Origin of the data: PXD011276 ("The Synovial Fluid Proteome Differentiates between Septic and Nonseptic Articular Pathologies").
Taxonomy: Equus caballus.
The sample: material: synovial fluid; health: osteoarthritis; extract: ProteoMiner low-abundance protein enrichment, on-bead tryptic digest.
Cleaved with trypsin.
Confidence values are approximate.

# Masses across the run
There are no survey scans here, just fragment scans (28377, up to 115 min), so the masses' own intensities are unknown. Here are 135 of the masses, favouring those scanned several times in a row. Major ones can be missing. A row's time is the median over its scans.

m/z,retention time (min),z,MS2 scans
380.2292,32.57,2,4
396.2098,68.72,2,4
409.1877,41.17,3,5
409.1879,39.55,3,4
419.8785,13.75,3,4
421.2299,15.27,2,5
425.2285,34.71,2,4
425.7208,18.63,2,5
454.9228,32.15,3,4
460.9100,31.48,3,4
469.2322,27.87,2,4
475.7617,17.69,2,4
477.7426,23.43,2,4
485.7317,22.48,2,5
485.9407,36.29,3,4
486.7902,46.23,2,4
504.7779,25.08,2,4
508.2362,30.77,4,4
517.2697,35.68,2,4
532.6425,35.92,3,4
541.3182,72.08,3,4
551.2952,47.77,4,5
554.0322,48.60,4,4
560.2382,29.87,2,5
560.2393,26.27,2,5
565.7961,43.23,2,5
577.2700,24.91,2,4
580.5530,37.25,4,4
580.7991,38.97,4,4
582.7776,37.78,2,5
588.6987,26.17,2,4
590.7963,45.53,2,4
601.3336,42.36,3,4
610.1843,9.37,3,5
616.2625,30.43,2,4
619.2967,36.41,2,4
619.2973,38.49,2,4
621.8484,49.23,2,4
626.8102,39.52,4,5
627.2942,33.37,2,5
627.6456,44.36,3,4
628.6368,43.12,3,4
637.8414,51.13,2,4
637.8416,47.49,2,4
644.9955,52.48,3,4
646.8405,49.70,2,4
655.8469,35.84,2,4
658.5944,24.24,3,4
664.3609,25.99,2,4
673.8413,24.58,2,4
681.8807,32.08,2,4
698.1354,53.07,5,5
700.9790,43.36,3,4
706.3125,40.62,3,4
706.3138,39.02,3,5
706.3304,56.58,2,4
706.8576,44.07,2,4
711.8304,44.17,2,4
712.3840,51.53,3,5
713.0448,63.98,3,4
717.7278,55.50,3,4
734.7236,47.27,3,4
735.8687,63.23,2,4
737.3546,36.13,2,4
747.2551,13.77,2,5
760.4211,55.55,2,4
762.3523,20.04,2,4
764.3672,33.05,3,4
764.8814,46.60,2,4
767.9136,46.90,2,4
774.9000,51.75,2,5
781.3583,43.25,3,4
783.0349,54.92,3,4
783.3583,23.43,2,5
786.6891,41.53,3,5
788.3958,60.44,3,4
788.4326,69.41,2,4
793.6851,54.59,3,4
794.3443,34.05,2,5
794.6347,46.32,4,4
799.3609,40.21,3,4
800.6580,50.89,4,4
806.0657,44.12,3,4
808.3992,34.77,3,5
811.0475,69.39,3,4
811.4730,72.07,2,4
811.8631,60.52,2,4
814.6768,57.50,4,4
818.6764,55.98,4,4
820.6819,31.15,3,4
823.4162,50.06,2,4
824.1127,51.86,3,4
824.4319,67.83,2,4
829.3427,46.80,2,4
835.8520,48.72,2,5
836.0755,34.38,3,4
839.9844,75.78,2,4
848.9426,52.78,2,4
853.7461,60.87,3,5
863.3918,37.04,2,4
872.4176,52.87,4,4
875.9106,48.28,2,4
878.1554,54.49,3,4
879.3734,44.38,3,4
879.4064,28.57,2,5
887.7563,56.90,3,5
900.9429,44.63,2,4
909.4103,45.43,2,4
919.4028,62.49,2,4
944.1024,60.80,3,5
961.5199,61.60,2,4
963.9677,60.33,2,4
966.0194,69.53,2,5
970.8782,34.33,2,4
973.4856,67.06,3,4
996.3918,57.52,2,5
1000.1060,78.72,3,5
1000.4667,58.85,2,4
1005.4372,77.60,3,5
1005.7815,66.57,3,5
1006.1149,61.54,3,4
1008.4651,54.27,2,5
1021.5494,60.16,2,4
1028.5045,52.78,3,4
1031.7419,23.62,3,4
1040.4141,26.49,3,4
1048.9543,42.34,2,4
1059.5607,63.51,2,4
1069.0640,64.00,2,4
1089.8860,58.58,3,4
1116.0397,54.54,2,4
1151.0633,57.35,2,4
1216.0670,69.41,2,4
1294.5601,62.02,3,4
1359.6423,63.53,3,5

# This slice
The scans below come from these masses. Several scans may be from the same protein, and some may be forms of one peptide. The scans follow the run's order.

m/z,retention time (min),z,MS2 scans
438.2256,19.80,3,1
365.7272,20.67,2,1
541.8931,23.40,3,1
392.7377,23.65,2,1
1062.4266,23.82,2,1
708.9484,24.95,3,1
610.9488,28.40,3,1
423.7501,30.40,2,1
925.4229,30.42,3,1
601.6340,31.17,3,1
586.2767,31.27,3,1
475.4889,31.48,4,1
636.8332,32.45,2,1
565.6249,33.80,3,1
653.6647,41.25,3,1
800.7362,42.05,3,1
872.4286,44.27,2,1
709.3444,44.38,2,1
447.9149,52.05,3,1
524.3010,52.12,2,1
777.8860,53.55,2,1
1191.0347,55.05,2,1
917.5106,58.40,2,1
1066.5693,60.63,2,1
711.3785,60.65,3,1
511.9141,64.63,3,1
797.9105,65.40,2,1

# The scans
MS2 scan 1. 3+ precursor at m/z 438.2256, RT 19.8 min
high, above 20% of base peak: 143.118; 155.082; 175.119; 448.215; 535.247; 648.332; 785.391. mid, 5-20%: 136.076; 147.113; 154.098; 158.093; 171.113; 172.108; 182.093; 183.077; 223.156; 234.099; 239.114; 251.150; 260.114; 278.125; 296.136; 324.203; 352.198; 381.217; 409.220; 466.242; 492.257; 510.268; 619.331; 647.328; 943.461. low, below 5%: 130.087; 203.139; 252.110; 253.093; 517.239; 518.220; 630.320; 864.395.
Possible peptides: {"QAGLGTHLSGSER": 0.99}
Protein: Transforming growth factor-beta-induced protein ig-h3 (TGFBI, F6UMQ4)
Marked peaks: int GL-CO at 143.118, y1-NH3 at 158.093, int GL at 171.113, a2 at 172.108, y1 at 175.119, b2-H2O at 182.093, b2-NH3 at 183.077, int HL-CO at 223.156, b3-H2O at 239.114, int HL at 251.150, int GTH-H2O at 278.125, int GTH at 296.136, b4-H2O at 352.198, b5-H2O at 409.220, y4 at 448.215, b6-H2O at 510.268, y5-H2O at 517.239, y5-NH3 at 518.220, y5 at 535.247, y6-H2O at 630.320, b7-H2O at 647.328, y6 at 648.332, y7 at 785.391, y9 at 943.461

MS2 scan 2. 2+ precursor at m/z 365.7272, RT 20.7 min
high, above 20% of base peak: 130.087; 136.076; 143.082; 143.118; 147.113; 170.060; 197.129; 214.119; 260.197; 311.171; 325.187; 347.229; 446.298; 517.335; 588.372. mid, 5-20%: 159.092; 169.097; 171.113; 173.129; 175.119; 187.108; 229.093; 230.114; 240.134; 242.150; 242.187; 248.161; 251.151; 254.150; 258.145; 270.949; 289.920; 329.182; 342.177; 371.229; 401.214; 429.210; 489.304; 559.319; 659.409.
Possible peptides: {"AAVSALAK": 0.85}
Protein: a variant or close relative of Coatomer subunit gamma (COPG1, F7CY72)
Marked peaks: y1-NH3 at 130.087, b2 at 143.082, y1 at 147.113, int AVS-H2O at 240.134, b3 at 242.150, int AVS at 258.145, b4-H2O at 311.171, b4 at 329.182, int VSAL at 371.229, y5 at 489.304, y6 at 588.372, y7 at 659.409

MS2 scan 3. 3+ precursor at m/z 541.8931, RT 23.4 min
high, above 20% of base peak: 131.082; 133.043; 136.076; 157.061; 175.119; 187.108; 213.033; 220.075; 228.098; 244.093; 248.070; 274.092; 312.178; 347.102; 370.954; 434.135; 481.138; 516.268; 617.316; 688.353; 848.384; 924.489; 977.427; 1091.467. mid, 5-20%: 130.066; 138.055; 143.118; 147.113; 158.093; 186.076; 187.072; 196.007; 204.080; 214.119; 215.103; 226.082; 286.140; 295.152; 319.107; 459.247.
Possible peptides: {"SC(cam)ADVNEC(cam)ATGFHR": 0.99}
Protein: Nidogen 2 (NID2, F6VYL1)
Marked peaks: Imm-C(cam) at 133.043, y1-NH3 at 158.093, y1 at 175.119, int AD at 187.072, int DV-CO at 187.108, int VN at 214.119, int DV at 215.103, a2 at 220.075, int NE-H2O at 226.082, int NE at 244.093, b2 at 248.070, int ADV at 286.140, y2-NH3 at 295.152, y2 at 312.178, b3 at 319.107, int C(cam)AD at 347.102, b4 at 434.135, y3 at 459.247, y4 at 516.268, y5 at 617.316, y6 at 688.353, y7 at 848.384, y8 at 977.427, y9 at 1091.467

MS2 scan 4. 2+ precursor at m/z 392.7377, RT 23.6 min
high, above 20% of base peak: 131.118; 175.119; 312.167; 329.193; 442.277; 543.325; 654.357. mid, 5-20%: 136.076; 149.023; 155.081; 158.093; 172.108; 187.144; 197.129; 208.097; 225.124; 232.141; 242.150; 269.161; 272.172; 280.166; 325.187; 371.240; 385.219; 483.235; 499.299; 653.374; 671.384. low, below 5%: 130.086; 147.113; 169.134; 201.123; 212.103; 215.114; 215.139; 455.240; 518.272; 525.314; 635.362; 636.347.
Possible peptides: {"LQTLPGR": 0.99}
Protein: Carboxypeptidase N subunit 2 (CPN2, A0A9L0SFU2)
Marked peaks: int PG at 155.081, y1-NH3 at 158.093, y1 at 175.119, int TL-CO at 187.144, int TL-H2O at 197.129, y2-NH3 at 215.114, int TL at 215.139, b2-NH3 at 225.124, y2 at 232.141, b2 at 242.150, y3-NH3 at 312.167, b3-H2O at 325.187, y3 at 329.193, y4 at 442.277, y5-H2O at 525.314, y5 at 543.325, y6-H2O at 653.374, y6-NH3 at 654.357, y6 at 671.384

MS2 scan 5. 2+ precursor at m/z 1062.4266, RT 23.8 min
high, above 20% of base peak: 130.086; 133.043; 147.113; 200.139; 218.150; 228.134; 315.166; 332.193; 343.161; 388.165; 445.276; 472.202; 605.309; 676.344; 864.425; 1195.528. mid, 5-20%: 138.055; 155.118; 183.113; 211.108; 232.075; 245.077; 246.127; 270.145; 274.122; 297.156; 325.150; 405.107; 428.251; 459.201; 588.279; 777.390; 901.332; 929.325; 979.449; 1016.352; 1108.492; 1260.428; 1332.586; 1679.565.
Possible peptides: {"NLDEC(cam)C(cam)HSEDSTAC(cam)LNAK": 0.99}
Protein: Vitamin D-binding protein (GC, F6T0P6)
Marked peaks: y1-NH3 at 130.086, Imm-C(cam) at 133.043, y1 at 147.113, a2 at 200.139, b2-NH3 at 211.108, y2 at 218.150, b2 at 228.134, int AC(cam) at 232.075, int DE at 245.077, int C(cam)L-CO at 246.127, int C(cam)L at 274.122, a3 at 315.166, b3-H2O at 325.150, y3 at 332.193, b3 at 343.161, int C(cam)LN at 388.165, int DEC(cam) at 405.107, y4-NH3 at 428.251, y4 at 445.276, int AC(cam)LN at 459.201, b4 at 472.202, y5-NH3 at 588.279, y5 at 605.309, y6 at 676.344, y7 at 777.390, y8 at 864.425, a7 at 901.332, b7 at 929.325, y9 at 979.449, b8 at 1016.352, y10 at 1108.492, y11 at 1195.528, b10 at 1260.428, y12 at 1332.586, b14 at 1679.565

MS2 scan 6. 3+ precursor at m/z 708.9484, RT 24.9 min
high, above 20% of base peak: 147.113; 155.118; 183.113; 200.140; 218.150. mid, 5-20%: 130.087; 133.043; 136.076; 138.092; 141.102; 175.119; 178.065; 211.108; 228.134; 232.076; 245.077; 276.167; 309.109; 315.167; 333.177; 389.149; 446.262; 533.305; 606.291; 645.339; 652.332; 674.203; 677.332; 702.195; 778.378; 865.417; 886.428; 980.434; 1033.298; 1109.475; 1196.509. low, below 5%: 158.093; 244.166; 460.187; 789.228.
Against scan 5, the neutral mass is about 0.98 Da heavier. Recurring here: that scan's b2, y1 and y2. Shifted by that mass: that scan's y3 to 333.177, y4 to 446.262, y5 to 606.291, y6 to 677.332, y7 to 778.378.
Possible peptides: {"NLDEC(cam)C(cam)HSEDSTAC(cam)LN(deam)AK": 0.99}
Protein: Vitamin D-binding protein (GC, F6T0P6)
Marked peaks: y1-NH3 at 130.087, Imm-C(cam) at 133.043, y1 at 147.113, a2 at 200.140, b2-NH3 at 211.108, y2 at 218.150, b2 at 228.134, int AC(cam) at 232.076, int DE at 245.077, a3 at 315.167, y3 at 333.177, int C(cam)LN(deam) at 389.149, y4 at 446.262, int AC(cam)LN(deam) at 460.187, y5 at 606.291, y6 at 677.332, y7 at 778.378, y9 at 980.434, y10 at 1109.475, y11 at 1196.509

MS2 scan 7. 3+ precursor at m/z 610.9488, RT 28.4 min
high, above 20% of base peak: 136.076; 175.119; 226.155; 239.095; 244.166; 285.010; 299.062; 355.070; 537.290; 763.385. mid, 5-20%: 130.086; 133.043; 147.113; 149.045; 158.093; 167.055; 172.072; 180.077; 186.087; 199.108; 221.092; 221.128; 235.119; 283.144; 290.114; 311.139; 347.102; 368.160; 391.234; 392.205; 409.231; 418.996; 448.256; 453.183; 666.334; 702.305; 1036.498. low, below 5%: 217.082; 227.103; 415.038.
Possible peptides: {"FYGNGQQC(cam)LPEGAPHR": 0.99}
Protein: Nidogen 2 (NID2, F6VYL1)
Marked peaks: Imm-C(cam) at 133.043, Imm-Y at 136.076, y1-NH3 at 158.093, y1 at 175.119, a2 at 283.144, b2 at 311.139, b3 at 368.160, y3-NH3 at 392.205, y3 at 409.231, y5 at 537.290, y6 at 666.334, y7 at 763.385, y9 at 1036.498

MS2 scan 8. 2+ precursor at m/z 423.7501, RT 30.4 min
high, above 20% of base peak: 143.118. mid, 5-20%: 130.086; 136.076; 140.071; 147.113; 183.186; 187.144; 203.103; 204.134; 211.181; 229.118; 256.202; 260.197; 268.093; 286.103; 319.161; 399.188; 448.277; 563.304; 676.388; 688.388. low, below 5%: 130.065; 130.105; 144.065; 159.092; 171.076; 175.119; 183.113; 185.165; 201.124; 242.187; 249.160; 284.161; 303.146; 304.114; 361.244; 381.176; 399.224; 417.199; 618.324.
Possible peptides: {"(cam)-ILDSTLK": 0.90}
Protein: Vitamin D-binding protein (GC, F6T0P6)
Marked peaks: y1-NH3 at 130.086, a1 at 143.118, y1 at 147.113, int LD-CO at 201.124, int LD at 229.118, y2-H2O at 242.187, a2 at 256.202, y2 at 260.197, int DST-H2O at 286.103, int DST at 304.114, y3 at 361.244, b3 at 399.224, int LDST at 417.199, y4 at 448.277, y5 at 563.304, y6 at 676.388

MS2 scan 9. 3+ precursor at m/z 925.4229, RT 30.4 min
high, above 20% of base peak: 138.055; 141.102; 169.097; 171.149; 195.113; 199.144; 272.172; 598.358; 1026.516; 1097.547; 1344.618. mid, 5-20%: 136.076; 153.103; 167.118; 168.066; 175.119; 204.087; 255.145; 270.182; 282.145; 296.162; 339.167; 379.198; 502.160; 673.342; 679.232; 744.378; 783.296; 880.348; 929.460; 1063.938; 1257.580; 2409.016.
Possible peptides: {"VVAPPPSPC(cam)EDGSHSC(cam)APGQAQC(cam)IPR": 0.90}
Protein: Nidogen 2 (NID2, F6VYL1)
Marked peaks: int AP-CO at 141.102, int PP-CO at 167.118, int AP at 169.097, a2 at 171.149, y1 at 175.119, int PP at 195.113, b2 at 199.144, y2-NH3 at 255.145, b3 at 270.182, y2 at 272.172, int PPS at 282.145, int PPPS at 379.198, int PC(cam)ED at 502.160, y5 at 673.342, y6 at 744.378, y8 at 929.460, y9 at 1026.516, y19++ at 1063.938, y10 at 1097.547, y11 at 1257.580, y12 at 1344.618

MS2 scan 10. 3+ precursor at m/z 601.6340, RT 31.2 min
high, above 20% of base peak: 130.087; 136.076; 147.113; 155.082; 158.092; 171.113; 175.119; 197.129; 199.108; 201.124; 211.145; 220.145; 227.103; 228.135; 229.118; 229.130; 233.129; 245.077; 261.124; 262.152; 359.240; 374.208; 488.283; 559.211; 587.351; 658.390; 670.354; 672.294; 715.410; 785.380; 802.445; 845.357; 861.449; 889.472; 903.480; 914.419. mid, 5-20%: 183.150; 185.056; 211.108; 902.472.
Possible peptides: {"LLRDGDDESSGAVELAR": 0.99}
Protein: Nidogen 2 (NID2, F6VYL1)
Marked peaks: y1-NH3 at 158.092, int AV at 171.113, y1 at 175.119, int VE-CO at 201.124, int VE-H2O at 211.108, int GAV at 228.135, int VE at 229.118, y2-NH3 at 229.130, int DE at 245.077, y3 at 359.240, y4 at 488.283, y5 at 587.351, y6 at 658.390, b6 at 670.354, y7 at 715.410, b7 at 785.380, y8 at 802.445, y9 at 889.472, b8 at 914.419

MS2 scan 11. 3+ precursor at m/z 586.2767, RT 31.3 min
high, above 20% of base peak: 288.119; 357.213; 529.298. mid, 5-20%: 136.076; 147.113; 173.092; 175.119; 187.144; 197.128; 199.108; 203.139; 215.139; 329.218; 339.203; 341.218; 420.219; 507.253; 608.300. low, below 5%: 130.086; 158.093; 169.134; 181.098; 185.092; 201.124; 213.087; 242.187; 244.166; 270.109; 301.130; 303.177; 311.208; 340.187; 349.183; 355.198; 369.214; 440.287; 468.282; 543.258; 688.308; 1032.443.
Possible peptides: {"ELYHYADSAVTSASSR": 0.90}
Protein: Nidogen 2 (NID2, F6VYL1)
Marked peaks: Imm-Y at 136.076, y1-NH3 at 158.093, y1 at 175.119, a2 at 215.139, y3 at 349.183, y4 at 420.219, y5 at 507.253, b4 at 543.258, y6 at 608.300, b5-H2O at 688.308, b9-H2O at 1032.443

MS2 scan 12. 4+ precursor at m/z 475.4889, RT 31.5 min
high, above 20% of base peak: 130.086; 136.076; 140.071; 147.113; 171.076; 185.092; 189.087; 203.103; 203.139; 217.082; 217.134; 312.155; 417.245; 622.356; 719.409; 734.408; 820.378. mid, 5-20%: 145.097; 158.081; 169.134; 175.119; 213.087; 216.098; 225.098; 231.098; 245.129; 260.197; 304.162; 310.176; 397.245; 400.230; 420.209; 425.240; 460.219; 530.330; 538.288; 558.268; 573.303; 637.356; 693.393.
Possible peptides: {"SHLYGITAVHPYC(cam)PAGR": 0.90}
Protein: Nidogen 2 (NID2, F6VYL1)
Marked peaks: Imm-Y at 136.076, y1 at 175.119, b2 at 225.098, y4 at 400.230, b5 at 558.268, y7 at 820.378

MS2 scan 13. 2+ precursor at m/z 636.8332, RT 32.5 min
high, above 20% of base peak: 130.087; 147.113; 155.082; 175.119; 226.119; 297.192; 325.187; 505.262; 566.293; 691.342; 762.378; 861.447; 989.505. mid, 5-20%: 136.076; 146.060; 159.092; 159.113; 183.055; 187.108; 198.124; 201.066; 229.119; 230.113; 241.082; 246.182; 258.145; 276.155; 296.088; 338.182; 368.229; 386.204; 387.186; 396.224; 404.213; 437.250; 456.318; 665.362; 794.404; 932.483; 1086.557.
Possible peptides: {"VSPGAVAWTQEK": 0.99}
Protein: Glutaminyl-peptide cyclotransferase (QPCT, F6W773)
Marked peaks: y1-NH3 at 130.087, y1 at 147.113, int PG at 155.082, Imm-W at 159.092, a2 at 159.113, b2 at 187.108, int PGA at 226.119, int TQ at 230.113, y2-H2O at 258.145, y2 at 276.155, int PGAV at 325.187, y3-H2O at 386.204, y3-NH3 at 387.186, int PGAVA at 396.224, y3 at 404.213, y4 at 505.262, y5 at 691.342, y6 at 762.378, y7 at 861.447, y8 at 932.483, y9 at 989.505, y10 at 1086.557

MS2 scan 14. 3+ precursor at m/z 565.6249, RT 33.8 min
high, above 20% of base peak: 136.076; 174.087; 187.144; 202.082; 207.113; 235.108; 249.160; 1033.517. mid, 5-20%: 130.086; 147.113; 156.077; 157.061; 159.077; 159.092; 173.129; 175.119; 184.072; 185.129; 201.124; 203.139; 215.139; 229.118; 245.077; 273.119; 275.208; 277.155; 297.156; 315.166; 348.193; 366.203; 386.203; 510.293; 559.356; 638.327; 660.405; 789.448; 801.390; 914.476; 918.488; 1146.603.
Possible peptides: {"NSIAYLDEETGNLKK": 0.99}
Protein: Collagen type I alpha 2 chain (COL1A2, F6RTI8)
Marked peaks: y1-NH3 at 130.086, Imm-Y at 136.076, y1 at 147.113, int TG at 159.077, int SI-CO at 173.129, a2 at 174.087, b2-H2O at 184.072, int IA at 185.129, int SI at 201.124, b2 at 202.082, int AY-CO at 207.113, int LD at 229.118, int AY at 235.108, int DE at 245.077, int YL-CO at 249.160, int TGN at 273.119, y2 at 275.208, int YL at 277.155, b3-H2O at 297.156, b3 at 315.166, int IAY at 348.193, b4 at 386.203, y5 at 559.356, y6 at 660.405, y7 at 789.448, y8 at 918.488, y9 at 1033.517, y10 at 1146.603

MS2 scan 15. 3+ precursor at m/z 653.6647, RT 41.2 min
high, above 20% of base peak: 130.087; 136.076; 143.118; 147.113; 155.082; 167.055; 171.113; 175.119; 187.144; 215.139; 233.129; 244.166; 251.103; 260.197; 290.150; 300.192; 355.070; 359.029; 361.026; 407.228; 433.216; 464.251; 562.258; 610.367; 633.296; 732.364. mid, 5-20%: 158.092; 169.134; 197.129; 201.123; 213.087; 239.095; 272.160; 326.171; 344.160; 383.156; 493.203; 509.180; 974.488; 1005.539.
Possible peptides: {"AVTLQGSNDVELVAEGNSR": 0.90}
Protein: Collagen type I alpha 2 chain (COL1A2, F6RTI8)
Marked peaks: a2 at 143.118, y1-NH3 at 158.092, b2 at 171.113, y1 at 175.119, a3 at 244.166, b3 at 272.160, y4 at 433.216, y5 at 562.258, y6 at 633.296, y7 at 732.364, y9 at 974.488

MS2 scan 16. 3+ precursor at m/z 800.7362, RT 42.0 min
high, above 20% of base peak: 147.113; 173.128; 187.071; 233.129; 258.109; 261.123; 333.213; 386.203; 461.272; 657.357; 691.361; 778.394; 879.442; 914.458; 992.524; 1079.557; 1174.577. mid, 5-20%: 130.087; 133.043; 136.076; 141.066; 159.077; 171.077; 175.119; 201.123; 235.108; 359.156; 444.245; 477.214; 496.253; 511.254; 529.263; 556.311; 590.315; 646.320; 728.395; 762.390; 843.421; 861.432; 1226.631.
Possible peptides: {"GEATGLKGEAPYFSLTSTEQSVK": 0.99}
Protein: Nidogen 2 (NID2, F6VYL1)
Marked peaks: y1-NH3 at 130.087, Imm-Y at 136.076, y1 at 147.113, a2 at 159.077, int SL-CO at 173.128, b2 at 187.071, int SL at 201.123, int PY-CO at 233.129, int FS at 235.108, b3 at 258.109, int PY at 261.123, y3 at 333.213, b4 at 359.156, int KGEA at 386.203, y4-NH3 at 444.245, y4 at 461.272, b6-H2O at 511.254, b6 at 529.263, y5 at 590.315, b7 at 657.357, y6 at 691.361, y7 at 778.394, b9 at 843.421, y8-H2O at 861.432, y8 at 879.442, b10 at 914.458, y9 at 992.524, y10 at 1079.557, b12 at 1174.577, y11 at 1226.631

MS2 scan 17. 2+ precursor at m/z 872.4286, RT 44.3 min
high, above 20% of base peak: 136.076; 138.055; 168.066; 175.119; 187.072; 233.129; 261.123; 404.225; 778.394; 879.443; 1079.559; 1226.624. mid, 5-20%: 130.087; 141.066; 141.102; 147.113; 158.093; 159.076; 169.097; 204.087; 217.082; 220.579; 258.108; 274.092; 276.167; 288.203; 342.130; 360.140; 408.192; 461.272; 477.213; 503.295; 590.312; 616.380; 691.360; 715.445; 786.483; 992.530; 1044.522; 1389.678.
Against scan 16, this peptide measures about 656.34 Da lighter. The peaks in common include scan 16's y4, y5, y6, y7, y8, y9, y10 and y11.
Possible peptides: {"GEAPYFSLTSTEQSVK": 0.99}
Protein: Nidogen 2 (NID2, F6VYL1)
Marked peaks: y1-NH3 at 130.087, Imm-Y at 136.076, y1 at 147.113, a2 at 159.076, b2 at 187.072, b3 at 258.108, int PYF at 408.192, y4 at 461.272, y5 at 590.312, y6 at 691.360, y7 at 778.394, y8 at 879.443, y9 at 992.530, y10 at 1079.559, y11 at 1226.624, y12 at 1389.678

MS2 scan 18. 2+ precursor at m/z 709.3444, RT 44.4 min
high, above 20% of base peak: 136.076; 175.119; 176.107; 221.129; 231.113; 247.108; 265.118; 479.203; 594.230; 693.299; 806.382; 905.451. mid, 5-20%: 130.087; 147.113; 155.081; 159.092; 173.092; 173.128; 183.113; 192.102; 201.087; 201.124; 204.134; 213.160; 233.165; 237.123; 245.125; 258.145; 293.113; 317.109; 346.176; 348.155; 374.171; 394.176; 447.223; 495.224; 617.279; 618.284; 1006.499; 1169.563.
Possible peptides: {"FTYTVLVDGC(cam)SR": 0.99}
Protein: Collagen type I alpha 2 chain (COL1A2, F6RTI8)
Marked peaks: Imm-Y at 136.076, int TV-CO at 173.128, y1 at 175.119, int TV-H2O at 183.113, int TV at 201.124, int VL at 213.160, a2 at 221.129, b2-H2O at 231.113, int TY-CO at 237.123, y2-NH3 at 245.125, int TY-H2O at 247.108, int TY at 265.118, b3-H2O at 394.176, y4 at 479.203, b4-H2O at 495.224, y5 at 594.230, y6 at 693.299, y7 at 806.382, y8 at 905.451, y9 at 1006.499, y10 at 1169.563

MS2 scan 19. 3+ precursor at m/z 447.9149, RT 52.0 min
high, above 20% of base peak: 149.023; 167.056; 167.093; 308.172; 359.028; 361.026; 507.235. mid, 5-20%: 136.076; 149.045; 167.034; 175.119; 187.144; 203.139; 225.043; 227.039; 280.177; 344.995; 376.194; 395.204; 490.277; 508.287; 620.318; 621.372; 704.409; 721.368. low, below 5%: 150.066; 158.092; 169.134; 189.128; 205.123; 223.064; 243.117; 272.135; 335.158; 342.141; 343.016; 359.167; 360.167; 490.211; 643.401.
Possible peptides: {"(cam)-HLSLLTIMSNR": 0.55, "H(cam)LSLLTIMSNR": 0.15}
Protein: Vitamin D-binding protein (GC, F6T0P6), if the peptide is right
Marked peaks (best match): y1-NH3 at 158.092, a1 at 167.093, y1 at 175.119, y2-NH3 at 272.135, a2 at 280.177, b2 at 308.172, y3-NH3 at 359.167, y3 at 376.194, b3 at 395.204, y4-NH3 at 490.211, b4-H2O at 490.277, y4 at 507.235, b4 at 508.287, y5 at 620.318, b5 at 621.372, b6-H2O at 704.409, y6 at 721.368

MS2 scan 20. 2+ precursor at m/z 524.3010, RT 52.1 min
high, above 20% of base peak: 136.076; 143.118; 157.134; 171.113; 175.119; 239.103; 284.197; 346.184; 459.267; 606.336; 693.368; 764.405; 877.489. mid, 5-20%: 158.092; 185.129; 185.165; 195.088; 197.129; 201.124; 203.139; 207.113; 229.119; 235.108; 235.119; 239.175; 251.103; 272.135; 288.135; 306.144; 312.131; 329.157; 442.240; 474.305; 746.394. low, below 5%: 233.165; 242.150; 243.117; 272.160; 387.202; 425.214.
Possible peptides: {"GILASFLGNR": 0.75}
Marked peaks: a2 at 143.118, int LA-CO at 157.134, y1-NH3 at 158.092, b2 at 171.113, y1 at 175.119, int LA at 185.129, int SF-CO at 207.113, int SF at 235.108, y2-NH3 at 272.135, int LAS at 272.160, b3 at 284.197, int ASF-H2O at 288.135, int ASF at 306.144, y3-NH3 at 329.157, y3 at 346.184, y4-NH3 at 442.240, y4 at 459.267, y5 at 606.336, y6 at 693.368, y7-H2O at 746.394, y7 at 764.405, y8 at 877.489

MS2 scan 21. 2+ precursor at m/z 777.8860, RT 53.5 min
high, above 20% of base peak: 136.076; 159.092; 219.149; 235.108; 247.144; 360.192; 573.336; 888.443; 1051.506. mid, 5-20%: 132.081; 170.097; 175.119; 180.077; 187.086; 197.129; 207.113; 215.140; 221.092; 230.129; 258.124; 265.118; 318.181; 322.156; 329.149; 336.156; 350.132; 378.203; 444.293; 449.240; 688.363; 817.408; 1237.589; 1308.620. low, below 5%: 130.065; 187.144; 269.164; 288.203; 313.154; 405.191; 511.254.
Possible peptides: {"VFAWYAEDEGVLR": 0.99}
Protein: Nidogen 2 (NID2, F6VYL1)
Marked peaks: Imm-Y at 136.076, Imm-W at 159.092, y1 at 175.119, int YA-CO at 207.113, a2 at 219.149, int AW-CO at 230.129, int YA at 235.108, b2 at 247.144, int AW at 258.124, y2 at 288.203, b3 at 318.181, int FAW at 405.191, y4 at 444.293, y5 at 573.336, y6 at 688.363, y7 at 817.408, y8 at 888.443, y9 at 1051.506, y10 at 1237.589, y11 at 1308.620

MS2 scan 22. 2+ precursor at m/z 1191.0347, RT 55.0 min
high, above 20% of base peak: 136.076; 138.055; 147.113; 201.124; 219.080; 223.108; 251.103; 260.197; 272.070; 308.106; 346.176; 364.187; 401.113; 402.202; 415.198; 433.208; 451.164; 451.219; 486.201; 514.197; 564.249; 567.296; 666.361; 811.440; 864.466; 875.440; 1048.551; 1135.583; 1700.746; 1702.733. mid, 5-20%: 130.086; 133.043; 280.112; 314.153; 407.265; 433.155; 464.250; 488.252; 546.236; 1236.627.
Possible peptides: {"SYLSMVGSC(cam)C(cam)TSPSPTVC(cam)FLK": 0.99}
Protein: Vitamin D-binding protein (GC, F6T0P6)
Marked peaks: y1-NH3 at 130.086, Imm-C(cam) at 133.043, Imm-Y at 136.076, y1 at 147.113, int LS at 201.124, int SM at 219.080, a2 at 223.108, b2 at 251.103, y2 at 260.197, int C(cam)F-CO at 280.112, int C(cam)F at 308.106, b3-H2O at 346.176, b3 at 364.187, y3 at 407.265, b4-H2O at 433.208, b4 at 451.219, b5-H2O at 564.249, y4 at 567.296, y5 at 666.361, y7 at 864.466, y9 at 1048.551, y10 at 1135.583, y11 at 1236.627, y15 at 1700.746

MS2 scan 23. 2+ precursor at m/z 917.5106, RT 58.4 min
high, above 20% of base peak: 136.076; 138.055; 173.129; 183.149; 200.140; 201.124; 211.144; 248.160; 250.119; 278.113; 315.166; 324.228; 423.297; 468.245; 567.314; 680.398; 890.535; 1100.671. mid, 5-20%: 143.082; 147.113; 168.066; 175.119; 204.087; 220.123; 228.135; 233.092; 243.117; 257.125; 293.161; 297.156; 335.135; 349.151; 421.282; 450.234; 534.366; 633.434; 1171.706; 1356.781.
Possible peptides: {"SINYGQAPLPLLVGYTK": 0.99}
Protein: Vitamin D-binding protein (GC, F6T0P6)
Marked peaks: Imm-Y at 136.076, y1 at 147.113, a2 at 173.129, int PL-CO at 183.149, int IN-CO at 200.140, b2 at 201.124, int PL at 211.144, int IN at 228.135, y2 at 248.160, int NY-CO at 250.119, int GQA at 257.125, int NY at 278.113, b3-H2O at 297.156, b3 at 315.166, int LPL at 324.228, int NYG at 335.135, int YGQ at 349.151, int PLPL at 421.282, int PLLV at 423.297, y4-H2O at 450.234, y4 at 468.245, int PLPLL at 534.366, y5 at 567.314, int PLPLLV at 633.434, y6 at 680.398, y8 at 890.535, y10 at 1100.671, y11 at 1171.706, y13 at 1356.781

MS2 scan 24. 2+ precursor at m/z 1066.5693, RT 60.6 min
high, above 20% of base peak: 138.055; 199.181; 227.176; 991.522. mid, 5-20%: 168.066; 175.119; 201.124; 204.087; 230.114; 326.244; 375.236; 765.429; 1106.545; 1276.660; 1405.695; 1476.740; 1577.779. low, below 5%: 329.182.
Possible peptides: {"LLVTQTAEGLDPENYLSIR": 0.99}
Protein: Nidogen 2 (NID2, F6VYL1)
Marked peaks: y1 at 175.119, a2 at 199.181, int VT at 201.124, b2 at 227.176, int TQ at 230.114, b3 at 326.244, int VTQ at 329.182, y3 at 375.236, y6 at 765.429, y8 at 991.522, y9 at 1106.545, y11 at 1276.660, y12 at 1405.695, y13 at 1476.740, y14 at 1577.779

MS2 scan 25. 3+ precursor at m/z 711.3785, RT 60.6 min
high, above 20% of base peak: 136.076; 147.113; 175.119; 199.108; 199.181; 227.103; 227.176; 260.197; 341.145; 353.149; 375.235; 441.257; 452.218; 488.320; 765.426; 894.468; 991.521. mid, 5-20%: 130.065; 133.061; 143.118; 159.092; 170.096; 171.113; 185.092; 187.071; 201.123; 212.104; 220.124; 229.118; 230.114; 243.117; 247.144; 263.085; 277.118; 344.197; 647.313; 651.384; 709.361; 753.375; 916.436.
The same neutral mass as scan 24, at another charge and at about the same time. Recurring here: that scan's b2, y1, y3, y6 and y8.
Possible peptides: {"LLVTQTAEGLDPENYLSIR": 0.90}
Protein: Nidogen 2 (NID2, F6VYL1)
Marked peaks: Imm-Y at 136.076, int GL-CO at 143.118, int GL at 171.113, y1 at 175.119, int EG at 187.071, int PE-CO at 199.108, a2 at 199.181, int VT at 201.123, int TQ-H2O at 212.104, int PE at 227.103, b2 at 227.176, int LD at 229.118, int TQ at 230.114, int PEN at 341.145, y3 at 375.235, y4 at 488.320, y5 at 651.384, y6 at 765.426, y7 at 894.468, y8 at 991.521

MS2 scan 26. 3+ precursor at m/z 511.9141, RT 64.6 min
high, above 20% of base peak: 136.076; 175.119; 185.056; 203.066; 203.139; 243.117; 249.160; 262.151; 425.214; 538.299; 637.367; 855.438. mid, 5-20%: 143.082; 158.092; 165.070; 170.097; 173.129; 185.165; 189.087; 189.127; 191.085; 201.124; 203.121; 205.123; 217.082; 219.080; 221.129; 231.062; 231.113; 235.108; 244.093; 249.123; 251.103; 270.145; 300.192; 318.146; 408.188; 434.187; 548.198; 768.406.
Possible peptides: {"DDFTSLSMVLYSR": 0.99}
Protein: Vitamin D-binding protein (GC, F6T0P6)
Marked peaks: Imm-Y at 136.076, y1-NH3 at 158.092, int SL-CO at 173.129, y1 at 175.119, int TS at 189.087, int SM-CO at 191.085, int SL at 201.124, a2 at 203.066, int SM at 219.080, int FT-CO at 221.129, b2 at 231.062, int FT-H2O at 231.113, int FT at 249.123, int YS at 251.103, y2 at 262.151, int SMV at 318.146, y3-NH3 at 408.188, y3 at 425.214, y4 at 538.299, b5-H2O at 548.198, y5 at 637.367, y6 at 768.406, y7 at 855.438

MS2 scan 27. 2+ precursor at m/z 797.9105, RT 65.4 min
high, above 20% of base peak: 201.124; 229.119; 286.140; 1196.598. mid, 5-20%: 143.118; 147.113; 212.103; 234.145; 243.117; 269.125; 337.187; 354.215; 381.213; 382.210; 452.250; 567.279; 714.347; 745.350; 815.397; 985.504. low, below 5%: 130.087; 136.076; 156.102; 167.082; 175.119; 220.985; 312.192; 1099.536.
Possible peptides: {"DIGLPNGLTFDAFSK": 0.99}
Protein: Nidogen 2 (NID2, F6VYL1)
Marked peaks: y1-NH3 at 130.087, y1 at 147.113, a2 at 201.124, int PN at 212.103, b2 at 229.119, y2 at 234.145, int PNG at 269.125, b3 at 286.140, y3 at 381.213, int GLPN at 382.210, y4 at 452.250, y5 at 567.279, y6 at 714.347, y7 at 815.397, y9 at 985.504, y10 at 1099.536, y11 at 1196.598

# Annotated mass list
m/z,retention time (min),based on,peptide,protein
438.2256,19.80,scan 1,QAGLGTHLSGSER,TGFBI
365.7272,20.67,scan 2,AAVSALAK,a variant or close relative of COPG1
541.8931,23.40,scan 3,SC(cam)ADVNEC(cam)ATGFHR,NID2
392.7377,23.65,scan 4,LQTLPGR,CPN2
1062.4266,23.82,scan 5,NLDEC(cam)C(cam)HSEDSTAC(cam)LNAK,Vitamin D-binding protein (F6T0P6)
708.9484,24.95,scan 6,NLDEC(cam)C(cam)HSEDSTAC(cam)LN(deam)AK,Vitamin D-binding protein (F6T0P6)
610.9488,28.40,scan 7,FYGNGQQC(cam)LPEGAPHR,NID2
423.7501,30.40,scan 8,(cam)-ILDSTLK,Vitamin D-binding protein (F6T0P6)
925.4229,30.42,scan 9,VVAPPPSPC(cam)EDGSHSC(cam)APGQAQC(cam)IPR,NID2
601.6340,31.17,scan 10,LLRDGDDESSGAVELAR,NID2
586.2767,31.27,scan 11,ELYHYADSAVTSASSR,NID2
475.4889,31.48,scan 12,SHLYGITAVHPYC(cam)PAGR,NID2
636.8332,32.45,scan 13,VSPGAVAWTQEK,QPCT
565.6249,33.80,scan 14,NSIAYLDEETGNLKK,COL1A2
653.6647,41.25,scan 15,AVTLQGSNDVELVAEGNSR,COL1A2
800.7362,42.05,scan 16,GEATGLKGEAPYFSLTSTEQSVK,NID2
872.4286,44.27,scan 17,GEAPYFSLTSTEQSVK,NID2
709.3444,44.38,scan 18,FTYTVLVDGC(cam)SR,COL1A2
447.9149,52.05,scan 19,(cam)-HLSLLTIMSNR (uncertain),"Vitamin D-binding protein (F6T0P6), if the peptide is right"
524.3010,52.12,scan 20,GILASFLGNR (uncertain),-
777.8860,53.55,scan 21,VFAWYAEDEGVLR,NID2
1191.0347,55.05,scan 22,SYLSMVGSC(cam)C(cam)TSPSPTVC(cam)FLK,Vitamin D-binding protein (F6T0P6)
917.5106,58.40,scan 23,SINYGQAPLPLLVGYTK,Vitamin D-binding protein (F6T0P6)
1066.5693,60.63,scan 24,LLVTQTAEGLDPENYLSIR,NID2
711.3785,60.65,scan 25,LLVTQTAEGLDPENYLSIR,NID2
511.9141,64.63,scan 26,DDFTSLSMVLYSR,Vitamin D-binding protein (F6T0P6)
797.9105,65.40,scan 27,DIGLPNGLTFDAFSK,NID2

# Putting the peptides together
- Scans 3, 7, 9, 10, 11, 12, 16, 17, 21, 24, 25 and 27: 11 peptides of Nidogen 2 (NID2, F6VYL1). These scans cover residues 44-60, 227-249, 531-546, 642-660, 683-698, 744-756, 813-826, 859-884, 1285-1299 and 1371-1387 of its 1388 residues.
- Scans 5, 6, 8, 22, 23 and 26: 5 peptides of Vitamin D-binding protein (GC, F6T0P6). These scans cover residues 52-64, 178-215 and 378-402 of its 488 residues. Scan 19 may belong here too.
- Scans 14, 15 and 18: 3 peptides of Collagen type I alpha 2 chain (COL1A2, F6RTI8). These scans cover residues 1272-1317 of its 1364 residues.